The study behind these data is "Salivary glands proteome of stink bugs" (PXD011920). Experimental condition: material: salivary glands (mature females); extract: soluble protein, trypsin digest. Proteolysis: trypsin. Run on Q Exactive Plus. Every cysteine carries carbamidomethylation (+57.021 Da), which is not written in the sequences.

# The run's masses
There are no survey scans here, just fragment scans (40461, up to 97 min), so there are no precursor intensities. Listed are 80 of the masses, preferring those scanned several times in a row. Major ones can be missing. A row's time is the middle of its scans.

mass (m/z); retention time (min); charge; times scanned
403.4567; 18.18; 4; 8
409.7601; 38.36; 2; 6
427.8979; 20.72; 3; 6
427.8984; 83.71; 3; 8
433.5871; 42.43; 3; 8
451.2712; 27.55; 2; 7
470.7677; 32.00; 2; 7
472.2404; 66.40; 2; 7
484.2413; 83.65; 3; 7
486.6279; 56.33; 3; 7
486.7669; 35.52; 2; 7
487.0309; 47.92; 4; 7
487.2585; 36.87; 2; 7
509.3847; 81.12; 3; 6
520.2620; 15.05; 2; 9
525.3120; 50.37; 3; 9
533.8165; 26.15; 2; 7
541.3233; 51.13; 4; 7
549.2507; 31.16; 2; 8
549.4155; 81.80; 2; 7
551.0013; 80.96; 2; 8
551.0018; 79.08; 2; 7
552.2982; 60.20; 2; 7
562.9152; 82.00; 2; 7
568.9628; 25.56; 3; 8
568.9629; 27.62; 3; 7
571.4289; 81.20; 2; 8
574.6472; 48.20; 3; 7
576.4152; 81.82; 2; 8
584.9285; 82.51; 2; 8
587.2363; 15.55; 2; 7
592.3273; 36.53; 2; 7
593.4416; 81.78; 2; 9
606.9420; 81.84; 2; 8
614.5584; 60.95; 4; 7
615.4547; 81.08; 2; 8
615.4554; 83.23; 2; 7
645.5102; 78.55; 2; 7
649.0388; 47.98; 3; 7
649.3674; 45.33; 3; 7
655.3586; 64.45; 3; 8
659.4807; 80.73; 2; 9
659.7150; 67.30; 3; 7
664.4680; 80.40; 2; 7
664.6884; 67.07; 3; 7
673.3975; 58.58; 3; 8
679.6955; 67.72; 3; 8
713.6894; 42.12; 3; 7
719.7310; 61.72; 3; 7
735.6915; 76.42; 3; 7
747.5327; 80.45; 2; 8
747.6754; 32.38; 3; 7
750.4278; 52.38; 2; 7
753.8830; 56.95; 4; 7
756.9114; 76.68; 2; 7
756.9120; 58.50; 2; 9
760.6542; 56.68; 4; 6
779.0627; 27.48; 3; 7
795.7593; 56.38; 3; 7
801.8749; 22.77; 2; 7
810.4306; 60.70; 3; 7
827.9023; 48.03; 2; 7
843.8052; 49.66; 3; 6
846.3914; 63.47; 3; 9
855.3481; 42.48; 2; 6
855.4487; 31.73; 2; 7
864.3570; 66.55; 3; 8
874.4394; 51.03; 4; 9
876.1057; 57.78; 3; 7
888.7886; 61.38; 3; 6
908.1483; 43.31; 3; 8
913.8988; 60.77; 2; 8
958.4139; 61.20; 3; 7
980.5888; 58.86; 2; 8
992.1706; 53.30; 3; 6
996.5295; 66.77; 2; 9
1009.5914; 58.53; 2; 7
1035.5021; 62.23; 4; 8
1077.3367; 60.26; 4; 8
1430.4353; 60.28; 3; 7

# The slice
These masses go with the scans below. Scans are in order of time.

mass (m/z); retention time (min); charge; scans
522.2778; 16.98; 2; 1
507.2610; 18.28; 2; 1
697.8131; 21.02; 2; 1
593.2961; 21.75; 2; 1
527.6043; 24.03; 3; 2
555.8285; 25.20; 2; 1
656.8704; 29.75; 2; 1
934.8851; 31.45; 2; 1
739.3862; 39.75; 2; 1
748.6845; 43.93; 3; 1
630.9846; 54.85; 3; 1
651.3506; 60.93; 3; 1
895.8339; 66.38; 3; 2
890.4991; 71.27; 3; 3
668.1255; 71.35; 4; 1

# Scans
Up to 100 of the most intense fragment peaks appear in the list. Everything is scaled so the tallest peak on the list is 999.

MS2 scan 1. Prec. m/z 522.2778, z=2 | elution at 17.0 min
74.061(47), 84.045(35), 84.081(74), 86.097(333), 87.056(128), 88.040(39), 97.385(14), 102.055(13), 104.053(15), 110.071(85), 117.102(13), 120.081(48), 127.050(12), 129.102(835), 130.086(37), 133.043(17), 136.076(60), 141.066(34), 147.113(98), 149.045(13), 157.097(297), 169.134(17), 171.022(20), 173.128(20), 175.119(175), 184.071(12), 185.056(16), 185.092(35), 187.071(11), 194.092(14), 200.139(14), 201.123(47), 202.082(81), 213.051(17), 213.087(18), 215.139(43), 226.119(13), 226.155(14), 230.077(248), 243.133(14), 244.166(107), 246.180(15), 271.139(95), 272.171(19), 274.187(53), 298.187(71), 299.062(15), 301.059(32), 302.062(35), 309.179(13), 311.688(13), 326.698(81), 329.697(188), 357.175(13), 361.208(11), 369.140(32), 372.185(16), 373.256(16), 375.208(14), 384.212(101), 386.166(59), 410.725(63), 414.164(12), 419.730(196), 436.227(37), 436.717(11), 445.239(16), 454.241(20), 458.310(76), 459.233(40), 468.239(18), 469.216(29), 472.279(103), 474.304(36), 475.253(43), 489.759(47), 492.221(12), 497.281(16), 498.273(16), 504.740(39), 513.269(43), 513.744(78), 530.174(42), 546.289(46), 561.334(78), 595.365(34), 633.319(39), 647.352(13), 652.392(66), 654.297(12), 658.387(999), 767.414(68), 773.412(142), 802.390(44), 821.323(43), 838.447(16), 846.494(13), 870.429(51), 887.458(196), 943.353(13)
Match: no peptide assigned

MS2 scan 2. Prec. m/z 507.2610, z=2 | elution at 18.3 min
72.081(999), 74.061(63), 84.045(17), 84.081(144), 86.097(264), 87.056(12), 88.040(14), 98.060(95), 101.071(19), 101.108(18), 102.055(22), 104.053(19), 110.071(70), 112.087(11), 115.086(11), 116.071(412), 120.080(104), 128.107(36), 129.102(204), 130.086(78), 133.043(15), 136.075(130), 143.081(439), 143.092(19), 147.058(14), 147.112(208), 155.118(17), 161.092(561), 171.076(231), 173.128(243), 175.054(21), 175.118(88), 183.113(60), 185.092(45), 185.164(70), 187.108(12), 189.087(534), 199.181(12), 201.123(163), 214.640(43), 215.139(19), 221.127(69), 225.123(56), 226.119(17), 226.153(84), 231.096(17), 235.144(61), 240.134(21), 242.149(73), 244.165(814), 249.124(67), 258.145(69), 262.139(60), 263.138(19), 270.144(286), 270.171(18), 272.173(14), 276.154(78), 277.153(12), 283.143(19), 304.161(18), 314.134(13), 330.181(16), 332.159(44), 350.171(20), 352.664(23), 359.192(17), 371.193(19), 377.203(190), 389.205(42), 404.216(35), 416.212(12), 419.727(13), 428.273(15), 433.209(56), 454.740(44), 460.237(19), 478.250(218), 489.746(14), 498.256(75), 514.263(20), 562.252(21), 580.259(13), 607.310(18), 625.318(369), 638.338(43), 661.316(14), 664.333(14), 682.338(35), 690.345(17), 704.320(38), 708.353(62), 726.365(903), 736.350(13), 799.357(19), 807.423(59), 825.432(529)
Match: no reliable match

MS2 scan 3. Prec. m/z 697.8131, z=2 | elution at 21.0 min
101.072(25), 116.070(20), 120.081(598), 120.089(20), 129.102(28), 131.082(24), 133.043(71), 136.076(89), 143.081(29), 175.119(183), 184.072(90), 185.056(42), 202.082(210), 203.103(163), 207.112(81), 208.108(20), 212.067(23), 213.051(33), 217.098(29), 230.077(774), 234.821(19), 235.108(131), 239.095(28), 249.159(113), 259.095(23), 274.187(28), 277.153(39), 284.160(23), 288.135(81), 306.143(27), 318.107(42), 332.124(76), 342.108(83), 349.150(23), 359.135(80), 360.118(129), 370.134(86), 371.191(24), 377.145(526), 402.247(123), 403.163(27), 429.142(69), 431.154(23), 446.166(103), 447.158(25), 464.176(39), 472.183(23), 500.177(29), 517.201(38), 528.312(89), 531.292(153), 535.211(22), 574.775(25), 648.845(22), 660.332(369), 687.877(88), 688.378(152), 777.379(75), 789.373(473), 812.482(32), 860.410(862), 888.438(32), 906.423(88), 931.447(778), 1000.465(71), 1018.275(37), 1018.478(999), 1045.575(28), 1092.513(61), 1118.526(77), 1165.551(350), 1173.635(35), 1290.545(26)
Match: NDFSAAEEEQVR
Chance of being right: 99%
Fragment assignments: 175.12 -> y1, 274.19 -> y2, 402.25 -> y3, 531.29 -> y4, 660.33 -> y5, 789.37 -> y6, 860.41 -> y7, 931.45 -> y8, 1018.48 -> y9, 1165.55 -> y10, 230.08 -> b2, 377.15 -> b3, 464.18 -> b4, 535.21 -> b5, 1000.47 -> y9-H2O, 212.07 -> b2-H2O, 213.05 -> b2-NH3, 359.14 -> b3-H2O, 360.12 -> b3-NH3, 446.17 -> b4-H2O, 517.20 -> b5-H2O, 202.08 -> a2, 349.15 -> a3, 143.08 -> int. AA, 207.11 -> int. FS-CO, 217.10 -> int. FS-H2O, 235.11 -> int. FS, 259.10 -> int. EE, 288.14 -> int. FSA-H2O, 306.14 -> int. FSA, 101.07 -> Imm-Q, 120.08 -> Imm-F

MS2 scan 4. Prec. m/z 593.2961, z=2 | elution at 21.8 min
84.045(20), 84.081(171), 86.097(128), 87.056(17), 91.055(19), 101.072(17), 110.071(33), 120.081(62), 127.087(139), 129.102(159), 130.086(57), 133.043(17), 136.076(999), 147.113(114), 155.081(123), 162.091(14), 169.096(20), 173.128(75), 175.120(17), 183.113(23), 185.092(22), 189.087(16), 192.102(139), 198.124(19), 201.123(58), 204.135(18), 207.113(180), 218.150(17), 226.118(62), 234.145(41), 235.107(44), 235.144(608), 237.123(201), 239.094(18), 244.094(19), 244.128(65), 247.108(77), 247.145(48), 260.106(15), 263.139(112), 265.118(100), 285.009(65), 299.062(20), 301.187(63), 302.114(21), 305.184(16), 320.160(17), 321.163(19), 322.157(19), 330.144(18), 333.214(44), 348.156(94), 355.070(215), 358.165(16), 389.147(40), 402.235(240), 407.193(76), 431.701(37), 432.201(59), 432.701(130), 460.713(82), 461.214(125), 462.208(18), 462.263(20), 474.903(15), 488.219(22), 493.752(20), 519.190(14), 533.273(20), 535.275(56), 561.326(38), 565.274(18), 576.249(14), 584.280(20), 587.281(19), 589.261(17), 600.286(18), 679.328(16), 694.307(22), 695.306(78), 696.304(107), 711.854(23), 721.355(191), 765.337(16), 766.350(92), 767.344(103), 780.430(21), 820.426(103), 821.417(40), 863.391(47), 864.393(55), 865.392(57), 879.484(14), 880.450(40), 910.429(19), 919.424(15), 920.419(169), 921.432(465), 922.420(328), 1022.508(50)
Match: YTTVCVEVSK
Chance of being right: 99%
Fragment assignments: 147.11 -> y1, 234.15 -> y2, 333.21 -> y3, 561.33 -> y5, 721.36 -> y6, 820.43 -> y7, 265.12 -> b2, 129.10 -> y1-H2O, 130.09 -> y1-NH3, 247.11 -> b2-H2O, 348.16 -> b3-H2O, 237.12 -> a2, 389.15 -> int. CVE, 488.22 -> int. VCVE, 84.05 -> Imm-E-H2O, 84.08 -> Imm-K-NH3, 133.04 -> Imm-C(cam), 136.08 -> Imm-Y

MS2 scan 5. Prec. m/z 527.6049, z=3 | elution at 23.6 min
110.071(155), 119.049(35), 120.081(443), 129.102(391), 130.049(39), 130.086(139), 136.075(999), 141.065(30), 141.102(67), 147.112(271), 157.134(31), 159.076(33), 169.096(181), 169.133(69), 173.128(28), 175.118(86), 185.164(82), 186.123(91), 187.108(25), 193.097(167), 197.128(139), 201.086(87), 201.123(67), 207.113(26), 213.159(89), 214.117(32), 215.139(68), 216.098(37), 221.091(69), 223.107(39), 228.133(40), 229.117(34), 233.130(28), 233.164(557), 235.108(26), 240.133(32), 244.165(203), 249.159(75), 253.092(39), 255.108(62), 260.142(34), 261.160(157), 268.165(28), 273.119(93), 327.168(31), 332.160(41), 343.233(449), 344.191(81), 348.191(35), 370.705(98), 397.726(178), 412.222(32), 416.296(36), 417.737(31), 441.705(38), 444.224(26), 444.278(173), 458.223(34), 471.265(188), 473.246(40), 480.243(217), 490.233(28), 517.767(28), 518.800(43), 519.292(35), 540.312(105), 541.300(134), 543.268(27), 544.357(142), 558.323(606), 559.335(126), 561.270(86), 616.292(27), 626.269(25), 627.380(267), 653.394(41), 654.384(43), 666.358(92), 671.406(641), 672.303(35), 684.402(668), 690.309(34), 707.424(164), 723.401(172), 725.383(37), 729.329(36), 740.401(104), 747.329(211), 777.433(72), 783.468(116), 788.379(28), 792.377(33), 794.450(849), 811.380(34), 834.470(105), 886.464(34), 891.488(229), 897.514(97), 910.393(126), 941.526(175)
Match: MKETAEGYLNTPVK
Chance of being right: 99%
Fragment assignments: 147.11 -> y1, 343.23 -> y3, 444.28 -> y4, 558.32 -> y5, 671.41 -> y6, 834.47 -> y7, 417.74 -> y7++, 891.49 -> y8, 725.38 -> y13++, 260.14 -> b2, 490.23 -> b4, 561.27 -> b5, 690.31 -> b6, 747.33 -> b7, 910.39 -> b8, 129.10 -> y1-H2O, 130.09 -> y1-NH3, 540.31 -> y5-H2O, 541.30 -> y5-NH3, 653.39 -> y6-H2O, 654.38 -> y6-NH3, 672.30 -> b6-H2O, 729.33 -> b7-H2O, 136.08 -> Imm-Y

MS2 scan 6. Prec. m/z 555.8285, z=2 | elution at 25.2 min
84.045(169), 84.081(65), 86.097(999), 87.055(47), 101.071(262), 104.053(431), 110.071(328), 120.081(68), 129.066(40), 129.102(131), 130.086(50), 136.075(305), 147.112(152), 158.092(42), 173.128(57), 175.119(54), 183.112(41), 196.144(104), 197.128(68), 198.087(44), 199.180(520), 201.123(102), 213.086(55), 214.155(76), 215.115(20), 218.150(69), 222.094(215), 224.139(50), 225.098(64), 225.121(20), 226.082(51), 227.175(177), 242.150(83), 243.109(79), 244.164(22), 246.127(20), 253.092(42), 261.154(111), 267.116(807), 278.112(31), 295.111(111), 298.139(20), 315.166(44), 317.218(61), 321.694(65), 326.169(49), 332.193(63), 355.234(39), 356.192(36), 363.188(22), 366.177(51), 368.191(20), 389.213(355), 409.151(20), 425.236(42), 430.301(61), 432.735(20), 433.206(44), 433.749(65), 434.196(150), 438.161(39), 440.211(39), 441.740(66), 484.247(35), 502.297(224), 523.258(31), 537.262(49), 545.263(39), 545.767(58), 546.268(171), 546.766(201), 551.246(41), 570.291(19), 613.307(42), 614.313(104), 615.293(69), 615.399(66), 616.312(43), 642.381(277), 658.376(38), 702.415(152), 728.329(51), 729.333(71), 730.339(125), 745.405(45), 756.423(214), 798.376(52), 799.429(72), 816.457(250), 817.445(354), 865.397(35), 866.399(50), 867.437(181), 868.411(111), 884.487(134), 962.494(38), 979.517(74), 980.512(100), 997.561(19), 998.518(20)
Match: LLQNPDLVAK
Chance of being right: 99%
Fragment assignments: 147.11 -> y1, 218.15 -> y2, 317.22 -> y3, 430.30 -> y4, 642.38 -> y6, 321.69 -> y6++, 756.42 -> y7, 884.49 -> y8, 997.56 -> y9, 227.18 -> b2, 355.23 -> b3, 129.10 -> y1-H2O, 130.09 -> y1-NH3, 201.12 -> y2-NH3, 199.18 -> a2, 326.17 -> int. PDL, 356.19 -> int. LQN, 425.24 -> int. PDLV, 440.21 -> int. NPDL, 84.05 -> Imm-Q-NH3, 84.08 -> Imm-K-NH3, 86.10 -> Imm-L/I, 87.06 -> Imm-N, 101.07 -> Imm-Q

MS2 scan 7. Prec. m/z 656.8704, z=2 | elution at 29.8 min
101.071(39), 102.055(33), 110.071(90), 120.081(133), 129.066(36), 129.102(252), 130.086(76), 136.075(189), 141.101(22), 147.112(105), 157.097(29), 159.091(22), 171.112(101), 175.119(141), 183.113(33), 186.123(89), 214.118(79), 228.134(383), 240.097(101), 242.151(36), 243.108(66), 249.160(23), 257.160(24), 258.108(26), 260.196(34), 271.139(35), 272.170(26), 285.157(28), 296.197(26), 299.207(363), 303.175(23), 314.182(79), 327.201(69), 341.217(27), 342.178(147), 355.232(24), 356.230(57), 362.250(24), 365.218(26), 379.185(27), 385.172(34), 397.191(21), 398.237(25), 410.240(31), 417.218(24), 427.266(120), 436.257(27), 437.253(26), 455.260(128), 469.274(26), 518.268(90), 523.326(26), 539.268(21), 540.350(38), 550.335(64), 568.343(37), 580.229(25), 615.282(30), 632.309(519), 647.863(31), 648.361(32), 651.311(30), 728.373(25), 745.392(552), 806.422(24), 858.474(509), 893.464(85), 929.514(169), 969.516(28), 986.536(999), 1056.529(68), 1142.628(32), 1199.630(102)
Match: IGGVGALINTNQR
Chance of being right: 99%
Fragment assignments: 175.12 -> y1, 303.18 -> y2, 417.22 -> y3, 518.27 -> y4, 632.31 -> y5, 745.39 -> y6, 858.47 -> y7, 929.51 -> y8, 986.54 -> y9, 1142.63 -> y11, 171.11 -> b2, 228.13 -> b3, 327.20 -> b4, 455.26 -> b6, 568.34 -> b7, 615.28 -> y5-NH3, 728.37 -> y6-NH3, 969.52 -> y9-NH3, 437.25 -> b6-H2O, 550.34 -> b7-H2O, 299.21 -> a4, 427.27 -> a6, 540.35 -> a7, 647.86 -> precursor-H2O++, 648.36 -> precursor-NH3++, 129.07 -> int. GA, 129.10 -> int. GV-CO, 157.10 -> int. GV, 214.12 -> int. GGV, 242.15 -> int. GAL, 243.11 -> int. NQ, 271.14 -> int. GGVG, 285.16 -> int. GVGA, 341.22 -> int. LIN, 355.23 -> int. GALI, 101.07 -> Imm-Q

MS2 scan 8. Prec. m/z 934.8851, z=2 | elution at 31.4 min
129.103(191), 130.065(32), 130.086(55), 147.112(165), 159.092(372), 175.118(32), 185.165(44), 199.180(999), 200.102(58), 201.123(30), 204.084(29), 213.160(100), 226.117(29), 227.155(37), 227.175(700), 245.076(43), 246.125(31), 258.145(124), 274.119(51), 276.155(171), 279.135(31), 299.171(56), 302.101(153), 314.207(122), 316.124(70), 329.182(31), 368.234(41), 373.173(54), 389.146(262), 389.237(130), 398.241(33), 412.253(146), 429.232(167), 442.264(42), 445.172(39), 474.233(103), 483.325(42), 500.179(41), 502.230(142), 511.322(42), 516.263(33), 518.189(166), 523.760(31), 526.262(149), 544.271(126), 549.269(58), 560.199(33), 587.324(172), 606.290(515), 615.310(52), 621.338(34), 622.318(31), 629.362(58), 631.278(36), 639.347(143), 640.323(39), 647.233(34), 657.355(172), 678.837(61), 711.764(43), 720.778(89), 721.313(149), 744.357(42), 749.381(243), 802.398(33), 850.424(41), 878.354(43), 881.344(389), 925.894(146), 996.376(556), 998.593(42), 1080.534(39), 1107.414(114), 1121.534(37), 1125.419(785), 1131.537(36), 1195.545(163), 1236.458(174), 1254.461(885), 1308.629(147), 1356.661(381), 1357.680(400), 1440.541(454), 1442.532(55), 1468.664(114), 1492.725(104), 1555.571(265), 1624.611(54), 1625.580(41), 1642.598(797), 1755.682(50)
Match: ILSDWEEDCDGCIEK
Chance of being right: 99%
Fragment assignments: 147.11 -> y1, 276.16 -> y2, 389.24 -> y3, 549.27 -> y4, 606.29 -> y5, 721.31 -> y6, 881.34 -> y7, 996.38 -> y8, 1125.42 -> y9, 1254.46 -> y10, 1440.54 -> y11, 720.78 -> y11++, 1555.57 -> y12, 1642.60 -> y13, 1755.68 -> y14, 878.35 -> y14++, 227.18 -> b2, 314.21 -> b3, 429.23 -> b4, 615.31 -> b5, 744.36 -> b6, 129.10 -> y1-H2O, 130.09 -> y1-NH3, 258.15 -> y2-H2O, 1107.41 -> y9-H2O, 1236.46 -> y10-H2O, 711.76 -> y11-H2O++, 1625.58 -> y13-NH3, 199.18 -> a2, 201.12 -> int. LS, 245.08 -> int. ED, 246.13 -> int. CI-CO, 274.12 -> int. CI, 389.15 -> int. SDW, 445.17 -> int. WEE, 502.23 -> int. LSDW, 518.19 -> int. SDWE, 560.20 -> int. DWEE, 159.09 -> Imm-W

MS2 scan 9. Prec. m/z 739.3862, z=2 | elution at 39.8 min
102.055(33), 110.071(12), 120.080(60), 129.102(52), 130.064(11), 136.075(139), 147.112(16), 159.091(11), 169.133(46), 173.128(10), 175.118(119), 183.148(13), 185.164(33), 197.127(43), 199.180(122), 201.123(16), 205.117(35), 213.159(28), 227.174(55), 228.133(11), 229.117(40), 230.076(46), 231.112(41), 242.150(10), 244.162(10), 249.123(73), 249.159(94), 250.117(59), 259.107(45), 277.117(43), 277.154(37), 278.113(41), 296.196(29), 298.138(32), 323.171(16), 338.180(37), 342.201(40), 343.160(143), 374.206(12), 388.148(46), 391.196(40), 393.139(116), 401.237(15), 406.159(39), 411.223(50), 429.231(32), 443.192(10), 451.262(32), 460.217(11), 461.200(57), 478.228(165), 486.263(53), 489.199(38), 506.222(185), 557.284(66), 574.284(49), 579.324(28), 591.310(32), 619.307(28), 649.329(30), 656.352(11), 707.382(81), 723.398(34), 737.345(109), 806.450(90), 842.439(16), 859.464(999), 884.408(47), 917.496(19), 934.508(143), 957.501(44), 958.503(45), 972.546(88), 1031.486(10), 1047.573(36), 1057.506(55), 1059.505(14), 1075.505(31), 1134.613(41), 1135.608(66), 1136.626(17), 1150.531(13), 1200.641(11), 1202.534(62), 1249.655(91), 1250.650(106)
Match: IDNYIPIYPVDR
Chance of being right: 99%
Fragment assignments: 175.12 -> y1, 486.26 -> y4, 649.33 -> y5, 859.46 -> y7, 972.55 -> y8, 1135.61 -> y9, 1249.66 -> y10, 229.12 -> b2, 343.16 -> b3, 506.22 -> b4, 619.31 -> b5, 842.44 -> y7-NH3, 489.20 -> b4-NH3, 201.12 -> a2, 478.23 -> a4, 591.31 -> a5, 169.13 -> int. PV-CO, 197.13 -> int. PV, 230.08 -> int. DN, 249.16 -> int. YI-CO, 250.12 -> int. NY-CO, 277.15 -> int. YI, 278.11 -> int. NY, 374.21 -> int. YIP, 391.20 -> int. NYI, 393.14 -> int. DNY, 136.08 -> Imm-Y, 1250.65 -> y10 13C
Probably co-isolated: LLDSLQVQQLYR/2 at m/z 738.41, with 227.17 -> b2, 338.18 -> y2, 342.20 -> b3, 429.23 -> b4, 451.26 -> y3, 579.32 -> y4, 707.38 -> y5, 806.45 -> y6, 934.51 -> y7

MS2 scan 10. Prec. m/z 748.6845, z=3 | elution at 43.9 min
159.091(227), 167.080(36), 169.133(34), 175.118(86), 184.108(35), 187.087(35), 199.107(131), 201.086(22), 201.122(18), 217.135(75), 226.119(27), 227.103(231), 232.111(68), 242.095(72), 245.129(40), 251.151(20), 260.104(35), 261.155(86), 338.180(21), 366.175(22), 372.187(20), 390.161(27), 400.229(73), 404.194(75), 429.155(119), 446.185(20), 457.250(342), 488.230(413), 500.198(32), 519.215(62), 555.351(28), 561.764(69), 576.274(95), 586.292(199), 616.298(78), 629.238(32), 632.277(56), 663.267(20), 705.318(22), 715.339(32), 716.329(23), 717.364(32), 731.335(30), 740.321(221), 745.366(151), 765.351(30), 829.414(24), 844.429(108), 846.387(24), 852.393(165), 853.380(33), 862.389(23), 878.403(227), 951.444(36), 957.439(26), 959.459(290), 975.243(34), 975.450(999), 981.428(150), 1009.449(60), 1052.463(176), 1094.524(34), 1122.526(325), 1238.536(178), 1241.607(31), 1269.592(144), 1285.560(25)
Match: IMYSHLVDYFPEYEGPQR
Chance of being right: 99%
Fragment assignments: 175.12 -> y1, 400.23 -> y3, 457.25 -> y4, 586.29 -> y5, 878.40 -> y7, 975.45 -> y8, 488.23 -> y8++, 245.13 -> b2, 632.28 -> b5, 745.37 -> b6, 844.43 -> b7, 959.46 -> b8, 1122.53 -> b9, 561.76 -> b9++, 1269.59 -> b10, 731.34 -> y6-H2O, 366.18 -> y6-H2O++, 957.44 -> y8-H2O, 217.14 -> a2, 1094.52 -> a9, 199.11 -> int. PE-CO, 226.12 -> int. PQ, 227.10 -> int. PE, 251.15 -> int. HL, 338.18 -> int. SHL, 390.16 -> int. PEY

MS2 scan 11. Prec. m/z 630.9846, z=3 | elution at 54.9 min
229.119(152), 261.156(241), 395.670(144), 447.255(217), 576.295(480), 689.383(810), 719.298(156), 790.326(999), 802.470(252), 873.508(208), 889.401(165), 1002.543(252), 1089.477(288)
Match: RWDTCAVEAILESVGGK
Chance of being right: 99%
Fragment assignments: 261.16 -> y3, 447.26 -> y5, 576.30 -> y6, 689.38 -> y7, 802.47 -> y8, 873.51 -> y9, 1002.54 -> y10, 719.30 -> b5, 790.33 -> b6, 395.67 -> b6++, 889.40 -> b7, 1089.48 -> b9, 229.12 -> int. VE

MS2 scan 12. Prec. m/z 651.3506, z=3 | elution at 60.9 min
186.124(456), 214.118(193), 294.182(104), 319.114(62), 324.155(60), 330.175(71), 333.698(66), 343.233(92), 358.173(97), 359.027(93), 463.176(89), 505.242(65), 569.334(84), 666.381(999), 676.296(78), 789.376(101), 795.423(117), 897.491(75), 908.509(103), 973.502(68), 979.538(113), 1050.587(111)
Match: NVFDEAILAALEPPEPVK
Chance of being right: 99%
Fragment assignments: 343.23 -> y3, 569.33 -> y5, 666.38 -> y6, 333.70 -> y6++, 795.42 -> y7, 908.51 -> y8, 979.54 -> y9, 1050.59 -> y10, 214.12 -> b2, 676.30 -> b6, 789.38 -> b7, 973.50 -> b9, 186.12 -> a2, 324.16 -> int. EPP

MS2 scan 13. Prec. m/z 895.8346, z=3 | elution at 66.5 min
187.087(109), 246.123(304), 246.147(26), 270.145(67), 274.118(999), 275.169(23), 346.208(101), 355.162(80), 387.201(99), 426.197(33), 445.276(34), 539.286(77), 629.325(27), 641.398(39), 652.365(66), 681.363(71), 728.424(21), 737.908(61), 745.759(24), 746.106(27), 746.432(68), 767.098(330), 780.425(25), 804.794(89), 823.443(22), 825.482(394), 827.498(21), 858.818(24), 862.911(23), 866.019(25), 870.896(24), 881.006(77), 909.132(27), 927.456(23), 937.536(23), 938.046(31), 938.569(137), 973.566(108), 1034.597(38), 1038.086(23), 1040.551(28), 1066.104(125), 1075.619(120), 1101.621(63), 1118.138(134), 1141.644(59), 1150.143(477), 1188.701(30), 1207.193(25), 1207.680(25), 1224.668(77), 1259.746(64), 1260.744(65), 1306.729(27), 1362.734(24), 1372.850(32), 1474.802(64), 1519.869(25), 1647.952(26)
Match: SWLPAGEALLQM[Oxidation]IAIHLPSPVVAQK
Chance of being right: 99%
Fragment assignments: 275.17 -> y2, 346.21 -> y3, 445.28 -> y4, 641.40 -> y6, 728.42 -> y7, 825.48 -> y8, 938.57 -> y9, 1075.62 -> y10, 1188.70 -> y11, 1259.75 -> y12, 1372.85 -> y13, 1519.87 -> y14, 1647.95 -> y15, 881.01 -> y16++, 937.54 -> y17++, 1066.10 -> y20++, 1101.62 -> y21++, 1150.14 -> y22++, 767.10 -> y22+++, 804.79 -> y23+++, 274.12 -> b2, 387.20 -> b3, 1118.14 -> y22-CH4SO++, 1141.64 -> y22-NH3++, 1362.73 -> b13-CH4SO, 246.12 -> a2, 355.16 -> int. PAGE, 426.20 -> int. PAGEA, 1260.74 -> y12 13C

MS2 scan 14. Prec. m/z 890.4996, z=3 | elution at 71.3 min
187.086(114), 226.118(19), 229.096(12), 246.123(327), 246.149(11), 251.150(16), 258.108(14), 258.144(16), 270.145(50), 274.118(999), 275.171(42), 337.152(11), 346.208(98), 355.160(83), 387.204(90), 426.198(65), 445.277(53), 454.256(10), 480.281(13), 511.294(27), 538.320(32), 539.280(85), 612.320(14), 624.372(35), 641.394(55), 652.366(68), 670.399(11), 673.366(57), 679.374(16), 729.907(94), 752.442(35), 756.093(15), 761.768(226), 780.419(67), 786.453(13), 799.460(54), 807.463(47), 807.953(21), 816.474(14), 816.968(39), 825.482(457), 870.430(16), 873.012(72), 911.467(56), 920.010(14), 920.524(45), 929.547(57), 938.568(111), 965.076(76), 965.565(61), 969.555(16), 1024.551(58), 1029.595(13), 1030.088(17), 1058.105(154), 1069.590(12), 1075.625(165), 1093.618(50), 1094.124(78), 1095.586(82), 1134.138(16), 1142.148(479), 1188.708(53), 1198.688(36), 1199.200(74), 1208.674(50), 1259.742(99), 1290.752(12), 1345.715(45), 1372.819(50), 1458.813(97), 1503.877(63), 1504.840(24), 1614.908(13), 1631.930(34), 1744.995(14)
Against scan 13, this peptide measures about 16.01 Da lighter. The peaks in common include scan 13's y3, y4, y6, y8, y9, y10, y11 and y12. Shifted by that mass, divided by the ion's charge: scan 13's y14 to 1503.88, y15 to 1631.93, y16++ to 873.01, y17++ to 929.55, y20++ to 1058.11.
Match: SWLPAGEALLQMIAIHLPSPVVAQK
Chance of being right: 99%
Fragment assignments: 275.17 -> y2, 346.21 -> y3, 445.28 -> y4, 641.39 -> y6, 825.48 -> y8, 938.57 -> y9, 1075.63 -> y10, 538.32 -> y10++, 1188.71 -> y11, 1259.74 -> y12, 1372.82 -> y13, 1503.88 -> y14, 752.44 -> y14++, 1631.93 -> y15, 816.47 -> y15++, 1745.00 -> y16, 873.01 -> y16++, 929.55 -> y17++, 965.08 -> y18++, 1029.60 -> y19++, 1058.11 -> y20++, 1093.62 -> y21++, 1142.15 -> y22++, 761.77 -> y22+++, 1198.69 -> y23++, 799.46 -> y23+++, 274.12 -> b2, 387.20 -> b3, 612.32 -> b6, 258.14 -> y2-NH3, 624.37 -> y6-NH3, 807.46 -> y8-H2O, 1614.91 -> y15-NH3, 807.95 -> y15-NH3++, 246.12 -> a2, 226.12 -> int. PAG, 251.15 -> int. IH, 258.11 -> int. AGE, 355.16 -> int. PAGE, 426.20 -> int. PAGEA, 480.28 -> int. PSPVV, 539.28 -> int. PAGEAL, 1030.09 -> y19++ 13C, 1094.12 -> y21++ 13C, 1199.20 -> y23++ 13C

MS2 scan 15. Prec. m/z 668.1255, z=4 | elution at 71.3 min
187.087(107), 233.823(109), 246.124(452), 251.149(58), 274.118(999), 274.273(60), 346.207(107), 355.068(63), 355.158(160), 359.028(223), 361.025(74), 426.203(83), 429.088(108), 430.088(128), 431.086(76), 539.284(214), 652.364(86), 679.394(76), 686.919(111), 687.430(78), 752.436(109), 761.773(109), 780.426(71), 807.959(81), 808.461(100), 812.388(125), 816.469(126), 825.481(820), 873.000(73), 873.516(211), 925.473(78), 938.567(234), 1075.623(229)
Same neutral mass as scan 14, in a different charge state and at about the same time. Shared peaks include that scan's y3, y8, y9, y10, y14++, y15++, y16++ and y22+++.
Match: SWLPAGEALLQMIAIHLPSPVVAQK
Chance of being right: 90%
Fragment assignments: 346.21 -> y3, 825.48 -> y8, 938.57 -> y9, 1075.62 -> y10, 686.92 -> y13++, 752.44 -> y14++, 816.47 -> y15++, 873.00 -> y16++, 761.77 -> y22+++, 274.12 -> b2, 812.39 -> b8, 925.47 -> b9, 808.46 -> y8-NH3, 807.96 -> y15-NH3++, 246.12 -> a2, 251.15 -> int. IH, 355.16 -> int. PAGE, 539.28 -> int. PAGEAL

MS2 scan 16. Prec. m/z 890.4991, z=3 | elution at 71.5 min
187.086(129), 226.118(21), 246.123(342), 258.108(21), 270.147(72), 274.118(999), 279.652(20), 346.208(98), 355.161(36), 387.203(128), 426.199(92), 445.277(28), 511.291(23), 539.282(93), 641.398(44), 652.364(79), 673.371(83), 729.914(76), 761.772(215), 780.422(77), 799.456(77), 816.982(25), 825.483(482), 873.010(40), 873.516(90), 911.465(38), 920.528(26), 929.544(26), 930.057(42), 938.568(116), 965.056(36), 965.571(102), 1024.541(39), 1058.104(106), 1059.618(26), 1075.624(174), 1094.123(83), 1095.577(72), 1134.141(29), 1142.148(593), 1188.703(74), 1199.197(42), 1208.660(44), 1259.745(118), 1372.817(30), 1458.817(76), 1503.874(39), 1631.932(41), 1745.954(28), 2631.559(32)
The same precursor as scan 14 and at about the same time. Shared peaks include scan 14's y13, y14, y15, y16++, y17++, y20++, y22++ and y22+++.
Match: SWLPAGEALLQMIAIHLPSPVVAQK
Chance of being right: 99%
Fragment assignments: 346.21 -> y3, 445.28 -> y4, 641.40 -> y6, 825.48 -> y8, 938.57 -> y9, 1075.62 -> y10, 1188.70 -> y11, 1259.75 -> y12, 1372.82 -> y13, 1503.87 -> y14, 1631.93 -> y15, 873.01 -> y16++, 929.54 -> y17++, 1058.10 -> y20++, 1142.15 -> y22++, 761.77 -> y22+++, 274.12 -> b2, 387.20 -> b3, 246.12 -> a2, 226.12 -> int. PAG, 258.11 -> int. AGE, 355.16 -> int. PAGE, 426.20 -> int. PAGEA, 539.28 -> int. PAGEAL

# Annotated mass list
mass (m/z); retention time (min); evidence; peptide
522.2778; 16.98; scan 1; not assigned
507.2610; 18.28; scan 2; not assigned
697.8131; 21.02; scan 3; NDFSAAEEEQVR
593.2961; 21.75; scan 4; YTTVCVEVSK
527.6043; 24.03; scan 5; MKETAEGYLNTPVK
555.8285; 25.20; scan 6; LLQNPDLVAK
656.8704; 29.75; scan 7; IGGVGALINTNQR
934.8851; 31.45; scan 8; ILSDWEEDCDGCIEK
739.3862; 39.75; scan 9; IDNYIPIYPVDR
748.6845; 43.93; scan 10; IMYSHLVDYFPEYEGPQR
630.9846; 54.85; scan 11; RWDTCAVEAILESVGGK
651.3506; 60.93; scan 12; NVFDEAILAALEPPEPVK
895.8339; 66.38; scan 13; SWLPAGEALLQM[Oxidation]IAIHLPSPVVAQK
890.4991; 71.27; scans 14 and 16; SWLPAGEALLQMIAIHLPSPVVAQK
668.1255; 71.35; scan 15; SWLPAGEALLQMIAIHLPSPVVAQK